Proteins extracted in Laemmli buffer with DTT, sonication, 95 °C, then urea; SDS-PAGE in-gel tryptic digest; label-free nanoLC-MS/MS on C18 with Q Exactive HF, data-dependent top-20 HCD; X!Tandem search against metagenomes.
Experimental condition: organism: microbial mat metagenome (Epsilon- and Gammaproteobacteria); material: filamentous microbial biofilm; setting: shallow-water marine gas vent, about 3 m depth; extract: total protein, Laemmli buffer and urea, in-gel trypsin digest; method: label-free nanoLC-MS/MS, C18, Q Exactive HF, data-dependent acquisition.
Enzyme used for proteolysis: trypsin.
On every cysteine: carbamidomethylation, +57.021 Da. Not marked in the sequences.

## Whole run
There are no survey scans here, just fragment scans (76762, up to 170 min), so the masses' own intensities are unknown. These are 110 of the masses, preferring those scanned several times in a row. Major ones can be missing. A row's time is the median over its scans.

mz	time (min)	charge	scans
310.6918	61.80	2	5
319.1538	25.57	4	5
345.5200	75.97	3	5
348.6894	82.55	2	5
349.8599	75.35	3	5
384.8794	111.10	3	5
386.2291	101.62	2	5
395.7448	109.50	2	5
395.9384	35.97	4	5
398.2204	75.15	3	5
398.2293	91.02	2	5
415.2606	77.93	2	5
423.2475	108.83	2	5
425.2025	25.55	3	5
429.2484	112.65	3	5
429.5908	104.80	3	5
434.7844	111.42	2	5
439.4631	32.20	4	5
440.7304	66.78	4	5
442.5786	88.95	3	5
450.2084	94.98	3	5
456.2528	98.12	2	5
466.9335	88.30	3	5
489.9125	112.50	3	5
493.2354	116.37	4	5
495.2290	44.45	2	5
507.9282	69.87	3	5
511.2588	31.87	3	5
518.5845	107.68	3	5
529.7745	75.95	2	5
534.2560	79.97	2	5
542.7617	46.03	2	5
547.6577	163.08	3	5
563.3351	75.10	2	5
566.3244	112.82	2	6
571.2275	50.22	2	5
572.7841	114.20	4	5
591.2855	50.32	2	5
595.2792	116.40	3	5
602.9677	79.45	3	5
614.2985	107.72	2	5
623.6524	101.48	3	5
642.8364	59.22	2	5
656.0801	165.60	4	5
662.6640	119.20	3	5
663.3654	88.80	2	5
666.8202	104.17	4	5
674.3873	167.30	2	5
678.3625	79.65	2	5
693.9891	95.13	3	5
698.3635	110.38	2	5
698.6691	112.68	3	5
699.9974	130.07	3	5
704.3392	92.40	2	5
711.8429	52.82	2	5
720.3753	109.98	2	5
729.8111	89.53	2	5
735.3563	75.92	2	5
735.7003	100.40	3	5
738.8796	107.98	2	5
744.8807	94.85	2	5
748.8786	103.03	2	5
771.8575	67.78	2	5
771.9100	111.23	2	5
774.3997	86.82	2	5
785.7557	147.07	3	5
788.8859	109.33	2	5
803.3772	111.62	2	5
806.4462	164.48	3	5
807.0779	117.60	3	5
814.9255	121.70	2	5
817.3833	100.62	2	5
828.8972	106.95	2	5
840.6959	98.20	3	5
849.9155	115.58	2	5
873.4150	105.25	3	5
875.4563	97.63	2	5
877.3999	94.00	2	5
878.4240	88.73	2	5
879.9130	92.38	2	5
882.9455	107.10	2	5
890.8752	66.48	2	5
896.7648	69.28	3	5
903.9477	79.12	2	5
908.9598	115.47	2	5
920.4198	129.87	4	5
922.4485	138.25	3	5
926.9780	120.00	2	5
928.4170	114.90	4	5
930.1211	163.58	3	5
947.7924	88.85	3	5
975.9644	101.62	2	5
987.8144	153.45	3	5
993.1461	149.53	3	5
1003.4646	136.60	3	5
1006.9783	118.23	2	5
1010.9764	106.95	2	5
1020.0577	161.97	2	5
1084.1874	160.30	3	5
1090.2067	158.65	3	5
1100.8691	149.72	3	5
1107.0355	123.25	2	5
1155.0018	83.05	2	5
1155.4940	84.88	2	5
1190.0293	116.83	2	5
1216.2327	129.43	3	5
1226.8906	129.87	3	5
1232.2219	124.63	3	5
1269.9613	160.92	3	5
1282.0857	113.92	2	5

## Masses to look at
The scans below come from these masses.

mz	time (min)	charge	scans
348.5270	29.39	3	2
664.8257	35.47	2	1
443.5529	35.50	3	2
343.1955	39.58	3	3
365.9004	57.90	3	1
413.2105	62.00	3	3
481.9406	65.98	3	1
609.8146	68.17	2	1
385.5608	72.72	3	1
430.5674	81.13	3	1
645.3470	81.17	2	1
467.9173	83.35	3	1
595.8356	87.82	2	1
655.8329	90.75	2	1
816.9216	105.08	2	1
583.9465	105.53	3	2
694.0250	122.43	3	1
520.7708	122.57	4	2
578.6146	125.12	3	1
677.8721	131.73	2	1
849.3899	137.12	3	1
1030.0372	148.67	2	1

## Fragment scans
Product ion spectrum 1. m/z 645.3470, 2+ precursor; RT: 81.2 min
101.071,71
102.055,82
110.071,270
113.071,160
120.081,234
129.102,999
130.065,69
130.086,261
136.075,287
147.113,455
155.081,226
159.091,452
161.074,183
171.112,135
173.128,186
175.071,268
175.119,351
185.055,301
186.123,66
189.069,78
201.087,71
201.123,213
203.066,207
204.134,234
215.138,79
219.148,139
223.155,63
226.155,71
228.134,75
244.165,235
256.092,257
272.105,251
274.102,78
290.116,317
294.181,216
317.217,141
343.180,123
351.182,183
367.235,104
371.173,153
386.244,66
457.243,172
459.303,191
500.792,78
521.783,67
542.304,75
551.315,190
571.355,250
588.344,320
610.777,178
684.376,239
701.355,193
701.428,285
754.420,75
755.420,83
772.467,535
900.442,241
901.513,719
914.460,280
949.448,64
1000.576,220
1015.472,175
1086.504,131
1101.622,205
Sequences that fit:
1) GMTVEALEGVRK (confidence 99%)
Fragment ions: 102.055 is immonium E | 129.102 is y1-H2O | 130.086 is y1-NH3 | 147.113 is y1 | 161.074 is a2 | 189.069 is b2 | 272.105 is b3-H2O | 290.116 is b3 | 371.173 is b4-H2O | 459.303 is y4 | 500.792 is y9 2+ | 551.315 is y10 2+ | 588.344 is y5 | 701.428 is y6 | 772.467 is y7 | 901.513 is y8 | 1000.576 is y9 | 1101.622 is y10

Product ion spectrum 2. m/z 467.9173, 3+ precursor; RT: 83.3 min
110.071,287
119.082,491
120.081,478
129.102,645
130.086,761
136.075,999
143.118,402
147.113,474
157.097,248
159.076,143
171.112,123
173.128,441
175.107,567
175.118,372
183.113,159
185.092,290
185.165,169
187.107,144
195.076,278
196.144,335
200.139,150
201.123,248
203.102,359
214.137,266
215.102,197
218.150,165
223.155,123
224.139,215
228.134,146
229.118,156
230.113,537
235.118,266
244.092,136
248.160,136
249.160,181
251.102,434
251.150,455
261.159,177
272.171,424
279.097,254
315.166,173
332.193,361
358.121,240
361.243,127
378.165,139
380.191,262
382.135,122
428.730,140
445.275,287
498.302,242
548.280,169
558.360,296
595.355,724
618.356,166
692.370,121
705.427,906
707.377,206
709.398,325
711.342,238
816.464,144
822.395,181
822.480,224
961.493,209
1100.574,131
Sequences that fit:
1) TTVDYLNPHLTK (confidence 99%)
Fragment ions: 110.071 is immonium H | 129.102 is y1-H2O | 130.086 is y1-NH3 | 136.075 is immonium Y | 147.113 is y1 | 175.107 is a2 | 185.092 is b2-H2O | 203.102 is b2 | 248.160 is y2 | 361.243 is y3 | 378.165 is VDY internal | 498.302 is y4 | 595.355 is y5 | 692.370 is y6-NH3 | 709.398 is y6 | 822.480 is y7 | 1100.574 is y9

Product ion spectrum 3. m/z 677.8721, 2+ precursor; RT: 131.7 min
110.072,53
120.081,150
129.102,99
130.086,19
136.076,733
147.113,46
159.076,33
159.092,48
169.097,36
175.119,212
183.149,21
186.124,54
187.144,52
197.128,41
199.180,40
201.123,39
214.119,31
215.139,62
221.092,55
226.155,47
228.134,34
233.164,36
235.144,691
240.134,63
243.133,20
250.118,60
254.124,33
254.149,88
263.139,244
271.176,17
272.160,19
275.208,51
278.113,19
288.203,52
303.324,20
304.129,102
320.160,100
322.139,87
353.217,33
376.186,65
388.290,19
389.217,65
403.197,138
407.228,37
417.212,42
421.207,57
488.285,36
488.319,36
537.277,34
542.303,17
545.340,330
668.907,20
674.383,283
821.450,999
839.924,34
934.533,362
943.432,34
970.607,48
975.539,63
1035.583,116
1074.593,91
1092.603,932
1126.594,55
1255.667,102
Sequences that fit:
1) VYASIFEGSIIR (confidence 99%)
Fragment ions: 120.081 is immonium F | 136.076 is immonium Y | 159.076 is AS internal | 175.119 is y1 | 201.123 is SI internal | 235.144 is a2 | 254.149 is ASI-H2O internal | 263.139 is b2 | 271.176 is y2-NH3 | 272.160 is ASI internal | 288.203 is y2 | 304.129 is YAS-H2O internal | 322.139 is YAS internal | 403.197 is b4-H2O | 421.207 is b4 | 488.319 is y4 | 545.340 is y5 | 674.383 is y6 | 821.450 is y7 | 934.533 is y8 | 1074.593 is y10-H2O | 1092.603 is y10 | 1255.667 is y11

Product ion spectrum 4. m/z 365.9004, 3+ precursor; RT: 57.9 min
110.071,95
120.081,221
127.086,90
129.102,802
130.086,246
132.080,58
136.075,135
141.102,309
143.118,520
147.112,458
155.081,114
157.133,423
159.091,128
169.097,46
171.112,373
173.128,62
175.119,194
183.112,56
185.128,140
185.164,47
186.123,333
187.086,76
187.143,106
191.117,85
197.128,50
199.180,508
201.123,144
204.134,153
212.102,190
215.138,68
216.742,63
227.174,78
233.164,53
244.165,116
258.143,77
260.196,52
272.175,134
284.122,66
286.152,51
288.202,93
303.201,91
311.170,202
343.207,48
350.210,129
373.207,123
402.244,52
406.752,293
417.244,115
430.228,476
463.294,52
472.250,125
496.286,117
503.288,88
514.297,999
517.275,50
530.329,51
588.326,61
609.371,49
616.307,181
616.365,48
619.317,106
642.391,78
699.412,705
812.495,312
Sequences that fit:
1) VAIIGKPNVGK (confidence 99%)
Fragment ions: 129.102 is y1-H2O | 130.086 is y1-NH3 | 143.118 is a2 | 147.112 is y1 | 171.112 is b2 | 186.123 is y2-H2O | 204.134 is y2 | 303.201 is y3 | 311.170 is PNV internal | 350.210 is y7 2+ | 406.752 is y8 2+ | 417.244 is y4 | 463.294 is y9 2+ | 514.297 is y5 | 642.391 is y6 | 699.412 is y7 | 812.495 is y8

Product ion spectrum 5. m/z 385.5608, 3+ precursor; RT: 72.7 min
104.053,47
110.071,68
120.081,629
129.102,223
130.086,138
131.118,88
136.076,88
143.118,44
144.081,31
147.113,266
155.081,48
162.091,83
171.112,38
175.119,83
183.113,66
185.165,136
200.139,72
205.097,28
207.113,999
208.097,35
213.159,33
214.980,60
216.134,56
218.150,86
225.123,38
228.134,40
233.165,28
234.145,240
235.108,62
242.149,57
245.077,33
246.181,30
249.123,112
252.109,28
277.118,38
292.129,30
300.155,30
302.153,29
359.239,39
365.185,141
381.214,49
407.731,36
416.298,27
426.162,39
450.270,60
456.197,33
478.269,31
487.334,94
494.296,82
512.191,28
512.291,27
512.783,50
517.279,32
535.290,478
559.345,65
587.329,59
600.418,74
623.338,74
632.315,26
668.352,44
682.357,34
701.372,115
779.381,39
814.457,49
Sequences that fit:
1) LQVINHGFVK (confidence 99%)
Fragment ions: 110.071 is immonium H | 120.081 is immonium F | 129.102 is y1-H2O | 130.086 is y1-NH3 | 147.113 is y1 | 225.123 is b2-NH3 | 242.149 is b2 | 246.181 is y2 | 407.731 is y7 2+ | 450.270 is y4 | 456.197 is NHGF internal | 512.783 is y9-NH3 2+ | 587.329 is y5 | 701.372 is y6 | 814.457 is y7

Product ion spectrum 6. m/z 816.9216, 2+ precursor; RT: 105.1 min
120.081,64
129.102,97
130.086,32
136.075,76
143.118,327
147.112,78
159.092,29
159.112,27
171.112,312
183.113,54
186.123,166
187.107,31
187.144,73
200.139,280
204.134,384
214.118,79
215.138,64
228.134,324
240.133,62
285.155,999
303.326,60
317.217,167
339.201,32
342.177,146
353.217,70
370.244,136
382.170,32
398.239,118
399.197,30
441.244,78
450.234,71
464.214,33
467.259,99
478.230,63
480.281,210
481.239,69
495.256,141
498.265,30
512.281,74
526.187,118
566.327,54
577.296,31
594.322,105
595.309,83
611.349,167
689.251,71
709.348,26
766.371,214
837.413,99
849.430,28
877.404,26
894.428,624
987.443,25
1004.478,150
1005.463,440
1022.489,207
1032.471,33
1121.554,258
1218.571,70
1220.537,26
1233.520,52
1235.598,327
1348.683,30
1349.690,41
Sequences that fit:
1) GINININGAGNDYIGK (confidence 50%)
2) GININLNGAGNDYIGK (confidence 50%)
Mass alone cannot separate the I and L versions.
Fragment ions, taking the likeliest candidate: 129.102 is y1-H2O | 130.086 is y1-NH3 | 136.075 is immonium Y | 143.118 is a2 | 147.112 is y1 | 171.112 is b2 | 186.123 is y2-H2O | 187.107 is y2-NH3 | 200.139 is IN-CO internal | 204.134 is y2 | 228.134 is IN internal | 285.155 is b3 | 317.217 is y3 | 342.177 is NIN internal | 370.244 is a4 | 398.239 is b4 | 399.197 is NING internal | 480.281 is y4 | 495.256 is b5-NH3 | 512.281 is b5 | 577.296 is y5-H2O | 595.309 is y5 | 709.348 is y6 | 766.371 is y7 | 837.413 is y8 | 877.404 is y9-NH3 | 894.428 is y9 | 1121.554 is y11 | 1218.571 is y12-NH3 | 1235.598 is y12 | 1348.683 is y13 | 1349.690 is y13 M+1

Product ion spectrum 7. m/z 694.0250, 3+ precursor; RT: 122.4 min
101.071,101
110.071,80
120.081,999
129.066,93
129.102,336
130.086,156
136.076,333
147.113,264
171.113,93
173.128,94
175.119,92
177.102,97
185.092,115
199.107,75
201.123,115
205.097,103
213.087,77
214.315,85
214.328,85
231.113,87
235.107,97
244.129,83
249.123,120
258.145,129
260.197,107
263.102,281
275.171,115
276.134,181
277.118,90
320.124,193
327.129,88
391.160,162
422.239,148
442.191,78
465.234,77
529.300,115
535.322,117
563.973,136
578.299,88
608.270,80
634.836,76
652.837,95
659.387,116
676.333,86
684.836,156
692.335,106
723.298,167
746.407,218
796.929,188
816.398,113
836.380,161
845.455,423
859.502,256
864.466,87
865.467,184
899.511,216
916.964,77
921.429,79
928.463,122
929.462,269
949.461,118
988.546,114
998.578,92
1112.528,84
Sequences that fit:
1) AGFDPTGADLHVGHAVLFQK (confidence 99%)
Fragment ions: 101.071 is a2 | 110.071 is immonium H | 120.081 is immonium F | 129.066 is b2 | 129.102 is y1-H2O | 130.086 is y1-NH3 | 147.113 is y1 | 258.145 is y2-NH3 | 275.171 is y2 | 276.134 is b3 | 320.124 is GFD internal | 391.160 is b4 | 422.239 is y3 | 442.191 is PTGAD internal | 535.322 is y4 | 746.407 is y14 2+ | 796.929 is y15 2+ | 845.455 is y16 2+ | 899.511 is y8 | 998.578 is y9

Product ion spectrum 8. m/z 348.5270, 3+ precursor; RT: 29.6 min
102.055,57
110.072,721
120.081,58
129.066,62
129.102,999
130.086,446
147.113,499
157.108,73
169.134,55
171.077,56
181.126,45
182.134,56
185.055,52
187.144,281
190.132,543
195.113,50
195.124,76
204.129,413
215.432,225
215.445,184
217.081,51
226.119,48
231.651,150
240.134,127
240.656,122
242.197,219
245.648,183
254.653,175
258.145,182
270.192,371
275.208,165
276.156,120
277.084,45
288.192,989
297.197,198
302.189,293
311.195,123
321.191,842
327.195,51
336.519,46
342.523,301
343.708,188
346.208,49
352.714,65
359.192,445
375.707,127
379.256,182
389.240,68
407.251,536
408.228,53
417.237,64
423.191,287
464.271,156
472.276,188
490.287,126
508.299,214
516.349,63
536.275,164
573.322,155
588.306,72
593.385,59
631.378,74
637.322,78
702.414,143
Sequences that fit:
1) RLHTIM[Oxidation]EK (confidence 99%)
Fragment ions: 102.055 is immonium E | 110.072 is immonium H | 129.102 is y1-H2O | 130.086 is y1-NH3 | 147.113 is y1 | 195.124 is b3-H2O 2+ | 204.129 is b3 2+ | 242.197 is a2 | 245.648 is b4-H2O 2+ | 254.653 is b4 2+ | 258.145 is y2-H2O | 270.192 is b2 | 276.156 is y2 | 277.084 is M[Oxidation]E internal | 302.189 is b5-H2O 2+ | 311.195 is b5 2+ | 327.195 is precursor-CH4SO 3+ | 342.523 is precursor-H2O 3+ | 359.192 is y3-CH4SO | 375.707 is b6-H2O 2+ | 379.256 is a3 | 389.240 is b3-H2O | 407.251 is b3 | 423.191 is y3 | 472.276 is y4-CH4SO | 490.287 is b4-H2O | 508.299 is b4 | 536.275 is y4 | 573.322 is y5-CH4SO | 637.322 is y5

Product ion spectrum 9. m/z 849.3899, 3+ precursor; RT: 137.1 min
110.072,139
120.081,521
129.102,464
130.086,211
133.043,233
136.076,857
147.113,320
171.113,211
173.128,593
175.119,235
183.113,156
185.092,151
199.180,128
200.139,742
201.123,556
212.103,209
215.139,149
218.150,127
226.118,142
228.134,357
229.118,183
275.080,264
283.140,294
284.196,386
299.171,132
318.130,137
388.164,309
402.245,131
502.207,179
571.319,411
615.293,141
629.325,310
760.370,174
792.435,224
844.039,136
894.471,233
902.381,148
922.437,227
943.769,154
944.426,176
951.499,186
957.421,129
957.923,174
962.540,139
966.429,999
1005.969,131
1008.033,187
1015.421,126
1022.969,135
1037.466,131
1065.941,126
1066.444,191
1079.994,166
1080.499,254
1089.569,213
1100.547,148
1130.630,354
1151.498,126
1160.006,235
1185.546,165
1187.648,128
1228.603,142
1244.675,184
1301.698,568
Sequences that fit:
1) NLCNIPCSALLSSDITASVNCAK with a potassium ion in place of a proton (+37.956 Da); the site is not settled (confidence 40%)
2) something unlisted (confidence 60%)
Fragment ions: 129.102 is y1-H2O | 130.086 is y1-NH3 | 133.043 is immonium C(cam) | 147.113 is y1 | 200.139 is a2 | 201.123 is y2-NH3 | 218.150 is y2 | 228.134 is b2 | 388.164 is b3 | 502.207 is b4 | 615.293 is b5 | 957.421 is y18-H2O 2+ | 957.923 is y18-NH3 2+ | 966.429 is y18 2+ | 1022.969 is y19 2+ | 1079.994 is y20 2+ | 1080.499 is y20 2+ M+1 | 1151.498 is y21-NH3 2+ | 1160.006 is y21 2+

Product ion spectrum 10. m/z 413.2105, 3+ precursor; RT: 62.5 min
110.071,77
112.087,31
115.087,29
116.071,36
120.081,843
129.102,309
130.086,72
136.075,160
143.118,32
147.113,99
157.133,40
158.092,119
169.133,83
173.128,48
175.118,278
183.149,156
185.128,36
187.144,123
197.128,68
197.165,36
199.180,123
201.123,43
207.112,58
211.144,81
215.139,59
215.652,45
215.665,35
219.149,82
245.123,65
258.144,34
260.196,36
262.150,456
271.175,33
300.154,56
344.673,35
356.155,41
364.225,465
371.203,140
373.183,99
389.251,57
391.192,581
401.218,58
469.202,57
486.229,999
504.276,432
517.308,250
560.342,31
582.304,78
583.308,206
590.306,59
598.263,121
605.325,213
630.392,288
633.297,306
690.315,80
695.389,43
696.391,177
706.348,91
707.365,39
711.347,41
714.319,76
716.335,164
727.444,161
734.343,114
Sequences that fit:
1) RVDN[Deamidated]FTIESR (confidence 99%)
Fragment ions: 112.087 is immonium R-NH3 | 120.081 is b2-NH3 2+ | 158.092 is y1-NH3 | 175.118 is y1 | 187.144 is TI-CO internal | 197.128 is TI-H2O internal | 215.139 is TI internal | 245.123 is y2-NH3 | 262.150 is y2 | 371.203 is b3 | 373.183 is y3-H2O | 391.192 is y3 | 469.202 is b4-NH3 | 486.229 is b4 | 504.276 is y4 | 605.325 is y5 | 633.297 is b5 | 706.348 is a6 | 716.335 is b6-H2O | 734.343 is b6

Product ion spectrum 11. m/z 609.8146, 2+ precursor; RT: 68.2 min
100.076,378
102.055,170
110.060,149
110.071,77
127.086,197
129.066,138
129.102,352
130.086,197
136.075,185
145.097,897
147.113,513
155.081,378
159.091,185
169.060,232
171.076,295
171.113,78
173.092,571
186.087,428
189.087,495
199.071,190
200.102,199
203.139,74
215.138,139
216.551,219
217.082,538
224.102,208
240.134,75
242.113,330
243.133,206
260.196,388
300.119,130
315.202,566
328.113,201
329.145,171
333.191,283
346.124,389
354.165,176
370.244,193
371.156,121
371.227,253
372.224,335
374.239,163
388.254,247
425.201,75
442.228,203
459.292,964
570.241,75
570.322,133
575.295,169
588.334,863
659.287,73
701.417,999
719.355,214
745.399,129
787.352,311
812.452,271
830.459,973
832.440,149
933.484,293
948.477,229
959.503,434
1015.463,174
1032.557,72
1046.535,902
Sequences that fit:
1) ATSEELEAQLK (confidence 99%)
Fragment ions: 102.055 is immonium E | 129.102 is y1-H2O | 130.086 is y1-NH3 | 145.097 is a2 | 147.113 is y1 | 155.081 is b2-H2O | 171.076 is TS-H2O internal | 173.092 is b2 | 189.087 is TS internal | 199.071 is SE-H2O internal | 200.102 is AQ internal | 215.138 is EL-CO internal | 217.082 is SE internal | 242.113 is b3-H2O | 243.133 is EL internal | 260.196 is y2 | 328.113 is SEE-H2O internal | 329.145 is EAQ internal | 346.124 is SEE internal | 370.244 is y3-H2O | 371.156 is b4-H2O | 371.227 is y3-NH3 | 388.254 is y3 | 442.228 is LEAQ internal | 459.292 is y4 | 570.322 is y5-H2O | 588.334 is y5 | 701.417 is y6 | 812.452 is y7-H2O | 830.459 is y7 | 959.503 is y8 | 1046.535 is y9

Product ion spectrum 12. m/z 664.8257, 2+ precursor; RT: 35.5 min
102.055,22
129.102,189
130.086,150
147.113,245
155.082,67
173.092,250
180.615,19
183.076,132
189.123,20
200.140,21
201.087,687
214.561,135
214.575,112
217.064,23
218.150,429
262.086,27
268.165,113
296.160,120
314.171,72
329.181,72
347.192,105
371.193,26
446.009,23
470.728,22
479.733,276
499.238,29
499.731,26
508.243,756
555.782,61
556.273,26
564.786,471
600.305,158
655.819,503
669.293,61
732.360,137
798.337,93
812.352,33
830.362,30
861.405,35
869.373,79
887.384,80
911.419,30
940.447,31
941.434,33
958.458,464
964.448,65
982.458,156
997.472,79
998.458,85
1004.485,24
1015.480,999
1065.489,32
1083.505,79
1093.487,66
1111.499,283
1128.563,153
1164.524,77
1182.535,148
Sequences that fit:
1) EAIGPENRDEAK (confidence 99%)
Fragment ions: 102.055 is a1 | 129.102 is y1-H2O | 130.086 is y1-NH3 | 147.113 is y1 | 155.082 is GP internal | 173.092 is a2 | 183.076 is b2-H2O | 200.140 is y2-H2O | 201.087 is b2 | 218.150 is y2 | 268.165 is IGP internal | 296.160 is b3-H2O | 314.171 is b3 | 329.181 is y3-H2O | 347.192 is y3 | 371.193 is b4 | 470.728 is y8-H2O 2+ | 479.733 is y8 2+ | 499.238 is y9-H2O 2+ | 499.731 is y9-NH3 2+ | 508.243 is y9 2+ | 555.782 is y10-H2O 2+ | 556.273 is y10-NH3 2+ | 564.786 is y10 2+ | 600.305 is y11 2+ | 655.819 is precursor-H2O 2+ | 732.360 is y6 | 861.405 is y7 | 940.447 is y8-H2O | 941.434 is y8-NH3 | 958.458 is y8 | 964.448 is b9-H2O | 982.458 is b9 | 997.472 is y9-H2O | 998.458 is y9-NH3 | 1015.480 is y9 | 1083.505 is a10 | 1093.487 is b10-H2O | 1111.499 is b10 | 1128.563 is y10 | 1164.524 is b11-H2O | 1182.535 is b11

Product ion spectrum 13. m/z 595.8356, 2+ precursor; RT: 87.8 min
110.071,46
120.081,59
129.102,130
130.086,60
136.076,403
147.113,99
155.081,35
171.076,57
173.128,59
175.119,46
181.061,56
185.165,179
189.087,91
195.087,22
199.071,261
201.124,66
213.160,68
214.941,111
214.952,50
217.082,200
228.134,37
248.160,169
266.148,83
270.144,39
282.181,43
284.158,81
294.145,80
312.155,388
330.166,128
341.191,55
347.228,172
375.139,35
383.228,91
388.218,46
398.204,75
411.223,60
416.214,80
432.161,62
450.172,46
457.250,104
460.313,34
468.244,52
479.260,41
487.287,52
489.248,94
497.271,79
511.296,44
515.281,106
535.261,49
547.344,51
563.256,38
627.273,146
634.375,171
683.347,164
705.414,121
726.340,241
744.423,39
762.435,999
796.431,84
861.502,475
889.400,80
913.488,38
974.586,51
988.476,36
Sequences that fit:
1) ESIVGASSLVTK (confidence 99%)
Fragment ions: 129.102 is y1-H2O | 130.086 is y1-NH3 | 147.113 is y1 | 173.128 is SI-CO internal | 185.165 is IV-CO internal | 189.087 is a2 | 199.071 is b2-H2O | 201.124 is SI internal | 213.160 is IV internal | 217.082 is b2 | 228.134 is VGA internal | 248.160 is y2 | 312.155 is b3-H2O | 330.166 is b3 | 347.228 is y3 | 411.223 is b4-H2O | 460.313 is y4 | 468.244 is b5-H2O | 547.344 is y5 | 634.375 is y6 | 705.414 is y7 | 744.423 is y8-H2O | 762.435 is y8 | 861.502 is y9 | 974.586 is y10

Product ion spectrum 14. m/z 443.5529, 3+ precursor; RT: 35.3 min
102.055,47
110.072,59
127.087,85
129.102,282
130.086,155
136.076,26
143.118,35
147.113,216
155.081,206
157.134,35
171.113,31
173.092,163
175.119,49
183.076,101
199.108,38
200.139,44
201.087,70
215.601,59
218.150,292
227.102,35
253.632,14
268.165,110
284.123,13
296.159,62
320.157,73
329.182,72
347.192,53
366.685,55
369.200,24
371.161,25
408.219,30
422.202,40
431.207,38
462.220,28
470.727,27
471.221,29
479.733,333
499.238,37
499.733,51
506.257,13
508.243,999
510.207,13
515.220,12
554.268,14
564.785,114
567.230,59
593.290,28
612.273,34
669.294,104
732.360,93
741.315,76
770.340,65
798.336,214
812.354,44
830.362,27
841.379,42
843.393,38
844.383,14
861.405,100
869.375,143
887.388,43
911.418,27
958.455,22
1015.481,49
Same neutral mass as scan 12, in a different charge state and at about the same time. Shared peaks include scan 12's y3, y6, y7, y8, y8 2+, y9, y9 2+ and y10 2+.
Sequences that fit:
1) EAIGPENRDEAK (confidence 99%)
Fragment ions: 102.055 is a1 | 127.087 is GP-CO internal | 129.102 is y1-H2O | 130.086 is y1-NH3 | 143.118 is IG-CO internal | 147.113 is y1 | 155.081 is GP internal | 171.113 is IG internal | 173.092 is a2 | 183.076 is b2-H2O | 199.108 is PE-CO internal | 200.139 is y2-H2O | 201.087 is b2 | 218.150 is y2 | 227.102 is PE internal | 268.165 is IGP internal | 284.123 is GPE internal | 296.159 is b3-H2O | 329.182 is y3-H2O | 347.192 is y3 | 366.685 is y6 2+ | 422.202 is y7-H2O 2+ | 431.207 is y7 2+ | 462.220 is y4 | 470.727 is y8-H2O 2+ | 471.221 is y8-NH3 2+ | 479.733 is y8 2+ | 499.238 is y9-H2O 2+ | 499.733 is y9-NH3 2+ | 508.243 is y9 2+ | 515.220 is ENRD internal | 564.785 is y10 2+ | 612.273 is PENRD internal | 732.360 is y6 | 741.315 is PENRDE internal | 843.393 is y7-H2O | 844.383 is y7-NH3 | 861.405 is y7 | 958.455 is y8 | 1015.481 is y9

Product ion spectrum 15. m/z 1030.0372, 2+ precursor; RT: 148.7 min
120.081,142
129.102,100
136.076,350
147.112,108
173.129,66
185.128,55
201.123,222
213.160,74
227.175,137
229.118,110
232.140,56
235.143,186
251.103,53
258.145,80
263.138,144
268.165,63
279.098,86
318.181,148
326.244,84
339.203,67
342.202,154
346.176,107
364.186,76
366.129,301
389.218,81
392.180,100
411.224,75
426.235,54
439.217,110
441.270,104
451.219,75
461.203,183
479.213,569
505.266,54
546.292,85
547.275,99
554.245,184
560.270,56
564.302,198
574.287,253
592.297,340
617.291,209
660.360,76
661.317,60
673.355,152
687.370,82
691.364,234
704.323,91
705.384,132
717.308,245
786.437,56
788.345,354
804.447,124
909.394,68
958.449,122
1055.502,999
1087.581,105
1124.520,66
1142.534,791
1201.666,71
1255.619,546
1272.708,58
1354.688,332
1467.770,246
Sequences that fit:
1) ISYDILVLSPGIAYDYEK (confidence 50%)
2) LSYDILVLSPGIAYDYEK (confidence 50%)
Mass alone cannot separate the I and L versions.
Fragment ions, taking the likeliest candidate: 129.102 is y1-H2O | 136.076 is immonium Y | 147.112 is y1 | 173.129 is a2 | 185.128 is IA internal | 201.123 is b2 | 213.160 is LV internal | 227.175 is IL internal | 229.118 is DI internal | 251.103 is SY internal | 258.145 is y2-H2O | 268.165 is PGI internal | 279.098 is YD internal | 326.244 is ILV internal | 339.203 is PGIA internal | 342.202 is DIL internal | 346.176 is b3-H2O | 364.186 is b3 | 366.129 is SYD internal | 392.180 is YDI internal | 439.217 is y3 | 441.270 is DILV internal | 451.219 is a4 | 461.203 is b4-H2O | 479.213 is b4 | 505.266 is YDIL internal | 554.245 is y4 | 564.302 is a5 | 574.287 is b5-H2O | 592.297 is b5 | 617.291 is PGIAYD internal | 687.370 is b6-H2O | 705.384 is b6 | 717.308 is y5 | 786.437 is b7-H2O | 788.345 is y6 | 804.447 is b7 | 958.449 is y8 | 1055.502 is y9 | 1124.520 is y10-H2O | 1142.534 is y10 | 1255.619 is y11 | 1354.688 is y12 | 1467.770 is y13

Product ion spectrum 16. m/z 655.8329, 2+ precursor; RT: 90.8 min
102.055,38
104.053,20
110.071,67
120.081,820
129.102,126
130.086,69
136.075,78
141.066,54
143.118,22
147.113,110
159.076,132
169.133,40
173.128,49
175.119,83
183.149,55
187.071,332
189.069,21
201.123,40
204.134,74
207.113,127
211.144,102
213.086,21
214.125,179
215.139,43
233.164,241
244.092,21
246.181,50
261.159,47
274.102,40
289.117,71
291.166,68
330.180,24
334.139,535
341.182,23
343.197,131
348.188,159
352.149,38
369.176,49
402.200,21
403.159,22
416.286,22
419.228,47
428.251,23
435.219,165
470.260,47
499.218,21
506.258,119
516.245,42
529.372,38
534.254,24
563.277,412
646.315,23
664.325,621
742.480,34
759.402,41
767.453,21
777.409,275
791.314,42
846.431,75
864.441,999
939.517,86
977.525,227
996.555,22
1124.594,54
Sequences that fit: no peptide assigned

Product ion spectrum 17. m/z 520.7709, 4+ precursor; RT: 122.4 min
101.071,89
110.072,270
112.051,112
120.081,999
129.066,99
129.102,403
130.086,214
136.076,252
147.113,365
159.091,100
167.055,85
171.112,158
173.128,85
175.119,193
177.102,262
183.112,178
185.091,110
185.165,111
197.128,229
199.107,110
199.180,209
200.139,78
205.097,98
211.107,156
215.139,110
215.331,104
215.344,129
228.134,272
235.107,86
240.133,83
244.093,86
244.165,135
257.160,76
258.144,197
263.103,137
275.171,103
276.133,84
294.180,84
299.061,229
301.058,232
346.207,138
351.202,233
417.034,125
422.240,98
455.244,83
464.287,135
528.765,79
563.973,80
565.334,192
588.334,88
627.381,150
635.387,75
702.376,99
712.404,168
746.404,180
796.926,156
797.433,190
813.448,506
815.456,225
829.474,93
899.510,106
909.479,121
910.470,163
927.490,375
Same neutral mass as scan 7, at another charge and at about the same time. The peaks in common include scan 7's b2, b3, y1, y2, y3, y8, y14 2+ and y15 2+.
Sequences that fit:
1) AGFDPTGADLHVGHAVLFQK (confidence 90%)
Fragment ions: 101.071 is a2 | 110.072 is immonium H | 120.081 is immonium F | 129.066 is b2 | 129.102 is y1-H2O | 130.086 is y1-NH3 | 147.113 is y1 | 244.093 is GAD internal | 257.160 is y2-H2O | 258.144 is y2-NH3 | 275.171 is y2 | 276.133 is b3 | 422.240 is y3 | 563.973 is y16 3+ | 746.404 is y14 2+ | 796.926 is y15 2+ | 797.433 is y15 2+ M+1 | 899.510 is y8

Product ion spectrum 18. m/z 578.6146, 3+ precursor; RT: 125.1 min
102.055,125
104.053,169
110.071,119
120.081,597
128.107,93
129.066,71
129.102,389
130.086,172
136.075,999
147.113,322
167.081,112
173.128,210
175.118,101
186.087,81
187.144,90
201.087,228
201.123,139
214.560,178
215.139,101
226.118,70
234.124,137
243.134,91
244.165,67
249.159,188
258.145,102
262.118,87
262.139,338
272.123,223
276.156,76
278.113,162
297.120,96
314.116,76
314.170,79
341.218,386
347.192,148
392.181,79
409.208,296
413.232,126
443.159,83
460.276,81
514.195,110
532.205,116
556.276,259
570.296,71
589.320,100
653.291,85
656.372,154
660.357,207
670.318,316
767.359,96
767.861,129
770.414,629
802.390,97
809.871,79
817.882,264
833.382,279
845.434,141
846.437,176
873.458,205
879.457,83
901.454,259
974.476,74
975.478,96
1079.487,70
Sequences that fit:
1) VTLRGENMYNFFDK (confidence 99%)
Fragment ions: 102.055 is immonium E | 104.053 is immonium M | 120.081 is immonium F | 129.102 is y1-H2O | 130.086 is y1-NH3 | 136.075 is immonium Y | 147.113 is y1 | 173.128 is a2 | 187.144 is TL-CO internal | 201.123 is b2 | 215.139 is TL internal | 234.124 is NF-CO internal | 262.118 is NF internal | 262.139 is y2 | 278.113 is YN internal | 392.181 is y3-NH3 | 409.208 is y3 | 556.276 is y4 | 653.291 is y5-NH3 | 656.372 is b6 | 670.318 is y5 | 767.359 is y12 2+ | 767.861 is y12 2+ M+1 | 770.414 is b7 | 817.882 is y13 2+ | 833.382 is y6 | 873.458 is a8 | 901.454 is b8

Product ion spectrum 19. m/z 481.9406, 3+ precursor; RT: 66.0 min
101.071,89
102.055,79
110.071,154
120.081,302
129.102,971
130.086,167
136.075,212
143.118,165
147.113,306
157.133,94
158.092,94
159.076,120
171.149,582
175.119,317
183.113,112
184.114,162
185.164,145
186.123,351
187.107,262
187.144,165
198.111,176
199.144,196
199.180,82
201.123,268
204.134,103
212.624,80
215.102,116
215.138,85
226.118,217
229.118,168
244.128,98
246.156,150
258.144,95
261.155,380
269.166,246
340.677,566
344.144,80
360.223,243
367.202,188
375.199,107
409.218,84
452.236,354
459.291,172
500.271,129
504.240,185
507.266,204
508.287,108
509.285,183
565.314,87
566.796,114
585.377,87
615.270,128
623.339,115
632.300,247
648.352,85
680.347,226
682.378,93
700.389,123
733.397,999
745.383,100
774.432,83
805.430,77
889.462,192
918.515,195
Sequences that fit:
1) VVIDKDN[Deamidated]TVVVGGK (confidence 95%)
Fragment ions: 129.102 is y1-H2O | 130.086 is y1-NH3 | 147.113 is y1 | 171.149 is a2 | 186.123 is y2-H2O | 187.107 is y2-NH3 | 199.144 is b2 | 204.134 is y2 | 244.128 is y3-NH3 | 261.155 is y3 | 360.223 is y4 | 459.291 is y5 | 509.285 is y10 2+ | 566.796 is y11 2+ | 623.339 is y12 2+ | 774.432 is y8 | 889.462 is y9

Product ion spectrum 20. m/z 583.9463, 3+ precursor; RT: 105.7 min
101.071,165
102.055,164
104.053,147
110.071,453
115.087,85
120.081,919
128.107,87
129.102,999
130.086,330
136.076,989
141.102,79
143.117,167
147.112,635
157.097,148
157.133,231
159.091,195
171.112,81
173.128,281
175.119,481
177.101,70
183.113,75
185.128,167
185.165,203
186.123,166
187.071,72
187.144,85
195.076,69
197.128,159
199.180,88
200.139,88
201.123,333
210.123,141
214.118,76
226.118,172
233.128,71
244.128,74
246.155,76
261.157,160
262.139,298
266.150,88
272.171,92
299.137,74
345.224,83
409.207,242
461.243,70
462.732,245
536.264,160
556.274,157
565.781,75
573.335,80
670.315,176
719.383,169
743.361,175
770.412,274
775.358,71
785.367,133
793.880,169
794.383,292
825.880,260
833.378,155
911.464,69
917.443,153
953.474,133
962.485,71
Compared with scan 18, this peptide measures about 16.00 Da heavier. The peaks in common include that scan's b2, b7, y1, y2, y3, y4, y5 and y6. Shifted by that mass, divided by the ion's charge: that scan's b8 to 917.443, y12 2+ to 775.358, y13 2+ to 825.880.
Sequences that fit:
1) VTLRGENM[Oxidation]YNFFDK (confidence 99%)
Fragment ions: 102.055 is immonium E | 104.053 is immonium M | 120.081 is immonium F | 129.102 is y1-H2O | 130.086 is y1-NH3 | 136.076 is immonium Y | 147.112 is y1 | 173.128 is a2 | 183.113 is b2-H2O | 187.071 is GE internal | 201.123 is b2 | 244.128 is y2-H2O | 262.139 is y2 | 409.207 is y3 | 556.274 is y4 | 670.315 is y5 | 743.361 is y12-CH4SO 2+ | 770.412 is b7 | 775.358 is y12 2+ | 793.880 is y13-CH4SO 2+ | 794.383 is y13-CH4SO 2+ M+1 | 825.880 is y13 2+ | 833.378 is y6 | 917.443 is b8

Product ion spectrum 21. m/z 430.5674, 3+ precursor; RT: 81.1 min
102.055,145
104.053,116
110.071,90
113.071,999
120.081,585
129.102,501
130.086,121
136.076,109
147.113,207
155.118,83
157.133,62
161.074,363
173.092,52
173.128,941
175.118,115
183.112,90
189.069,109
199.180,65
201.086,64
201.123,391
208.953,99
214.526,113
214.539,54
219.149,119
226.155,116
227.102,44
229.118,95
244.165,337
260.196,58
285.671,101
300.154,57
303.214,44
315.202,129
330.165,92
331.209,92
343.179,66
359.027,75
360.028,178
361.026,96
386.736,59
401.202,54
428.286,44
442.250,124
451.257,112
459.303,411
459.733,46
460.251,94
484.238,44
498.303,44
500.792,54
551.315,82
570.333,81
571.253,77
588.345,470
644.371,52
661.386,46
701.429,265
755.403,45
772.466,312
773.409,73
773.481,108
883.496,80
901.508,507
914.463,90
Same neutral mass as scan 1, in a different charge state and at about the same time. Recurring here: scan 1's y1, y4, y5, y6, y7, y8, y9 2+ and y10 2+.
Sequences that fit:
1) GMTVEALEGVRK (confidence 99%)
Fragment ions: 102.055 is immonium E | 104.053 is immonium M | 129.102 is y1-H2O | 130.086 is y1-NH3 | 147.113 is y1 | 161.074 is a2 | 189.069 is b2 | 285.671 is y5-H2O 2+ | 300.154 is VEA internal | 303.214 is y2 | 330.165 is TVE internal | 386.736 is y7 2+ | 401.202 is TVEA internal | 442.250 is y8-H2O 2+ | 451.257 is y8 2+ | 459.303 is y4 | 500.792 is y9 2+ | 551.315 is y10 2+ | 570.333 is y5-H2O | 571.253 is b6-H2O | 588.345 is y5 | 701.429 is y6 | 772.466 is y7 | 883.496 is y8-H2O | 901.508 is y8

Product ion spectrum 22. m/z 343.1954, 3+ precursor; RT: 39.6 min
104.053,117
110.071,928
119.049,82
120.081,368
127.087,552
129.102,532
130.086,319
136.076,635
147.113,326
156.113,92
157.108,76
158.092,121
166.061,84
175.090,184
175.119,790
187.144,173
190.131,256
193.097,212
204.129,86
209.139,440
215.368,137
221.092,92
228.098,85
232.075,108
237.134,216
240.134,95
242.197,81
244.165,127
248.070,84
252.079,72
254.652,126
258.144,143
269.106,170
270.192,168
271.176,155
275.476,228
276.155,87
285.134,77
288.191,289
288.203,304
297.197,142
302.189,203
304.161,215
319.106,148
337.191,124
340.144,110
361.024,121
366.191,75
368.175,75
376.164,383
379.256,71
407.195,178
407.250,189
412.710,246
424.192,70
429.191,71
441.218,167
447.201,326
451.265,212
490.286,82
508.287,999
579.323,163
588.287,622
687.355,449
Against scan 8, this peptide measures about 15.99 Da lighter. Shared peaks include scan 8's b2, b3, b3 2+, b4 2+, y1 and y2. Moved by the same mass: scan 8's y3 to 407.195.
Sequences that fit:
1) RLHTIMEK (confidence 99%)
Fragment ions: 104.053 is immonium M | 110.071 is immonium H | 127.087 is b2-NH3 2+ | 129.102 is y1-H2O | 130.086 is y1-NH3 | 147.113 is y1 | 204.129 is b3 2+ | 242.197 is a2 | 254.652 is b4 2+ | 258.144 is y2-H2O | 270.192 is b2 | 276.155 is y2 | 302.189 is b5-H2O 2+ | 337.191 is precursor-H2O 3+ | 379.256 is a3 | 407.195 is y3 | 407.250 is b3 | 490.286 is b4-H2O

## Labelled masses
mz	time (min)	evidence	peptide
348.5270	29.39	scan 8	RLHTIM[Oxidation]EK
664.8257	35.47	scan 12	EAIGPENRDEAK
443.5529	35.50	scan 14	EAIGPENRDEAK
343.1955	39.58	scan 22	RLHTIMEK
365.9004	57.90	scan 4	VAIIGKPNVGK
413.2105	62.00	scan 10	RVDN[Deamidated]FTIESR
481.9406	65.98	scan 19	VVIDKDN[Deamidated]TVVVGGK
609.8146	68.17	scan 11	ATSEELEAQLK
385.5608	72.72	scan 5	LQVINHGFVK
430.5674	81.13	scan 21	GMTVEALEGVRK
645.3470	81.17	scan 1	GMTVEALEGVRK
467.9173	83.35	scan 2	TTVDYLNPHLTK
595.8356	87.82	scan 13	ESIVGASSLVTK
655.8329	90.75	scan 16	unassigned
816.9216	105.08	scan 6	GINININGAGNDYIGK (I or L uncertain)
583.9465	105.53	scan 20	VTLRGENM[Oxidation]YNFFDK
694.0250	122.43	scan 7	AGFDPTGADLHVGHAVLFQK
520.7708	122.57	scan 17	AGFDPTGADLHVGHAVLFQK
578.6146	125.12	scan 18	VTLRGENMYNFFDK
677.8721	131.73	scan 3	VYASIFEGSIIR
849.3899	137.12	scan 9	NLCNIPCSALLSSDITASVNCAK with a potassium ion in place of a proton (+37.956 Da); the site is not settled (only a guess)
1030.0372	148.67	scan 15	ISYDILVLSPGIAYDYEK (I or L uncertain)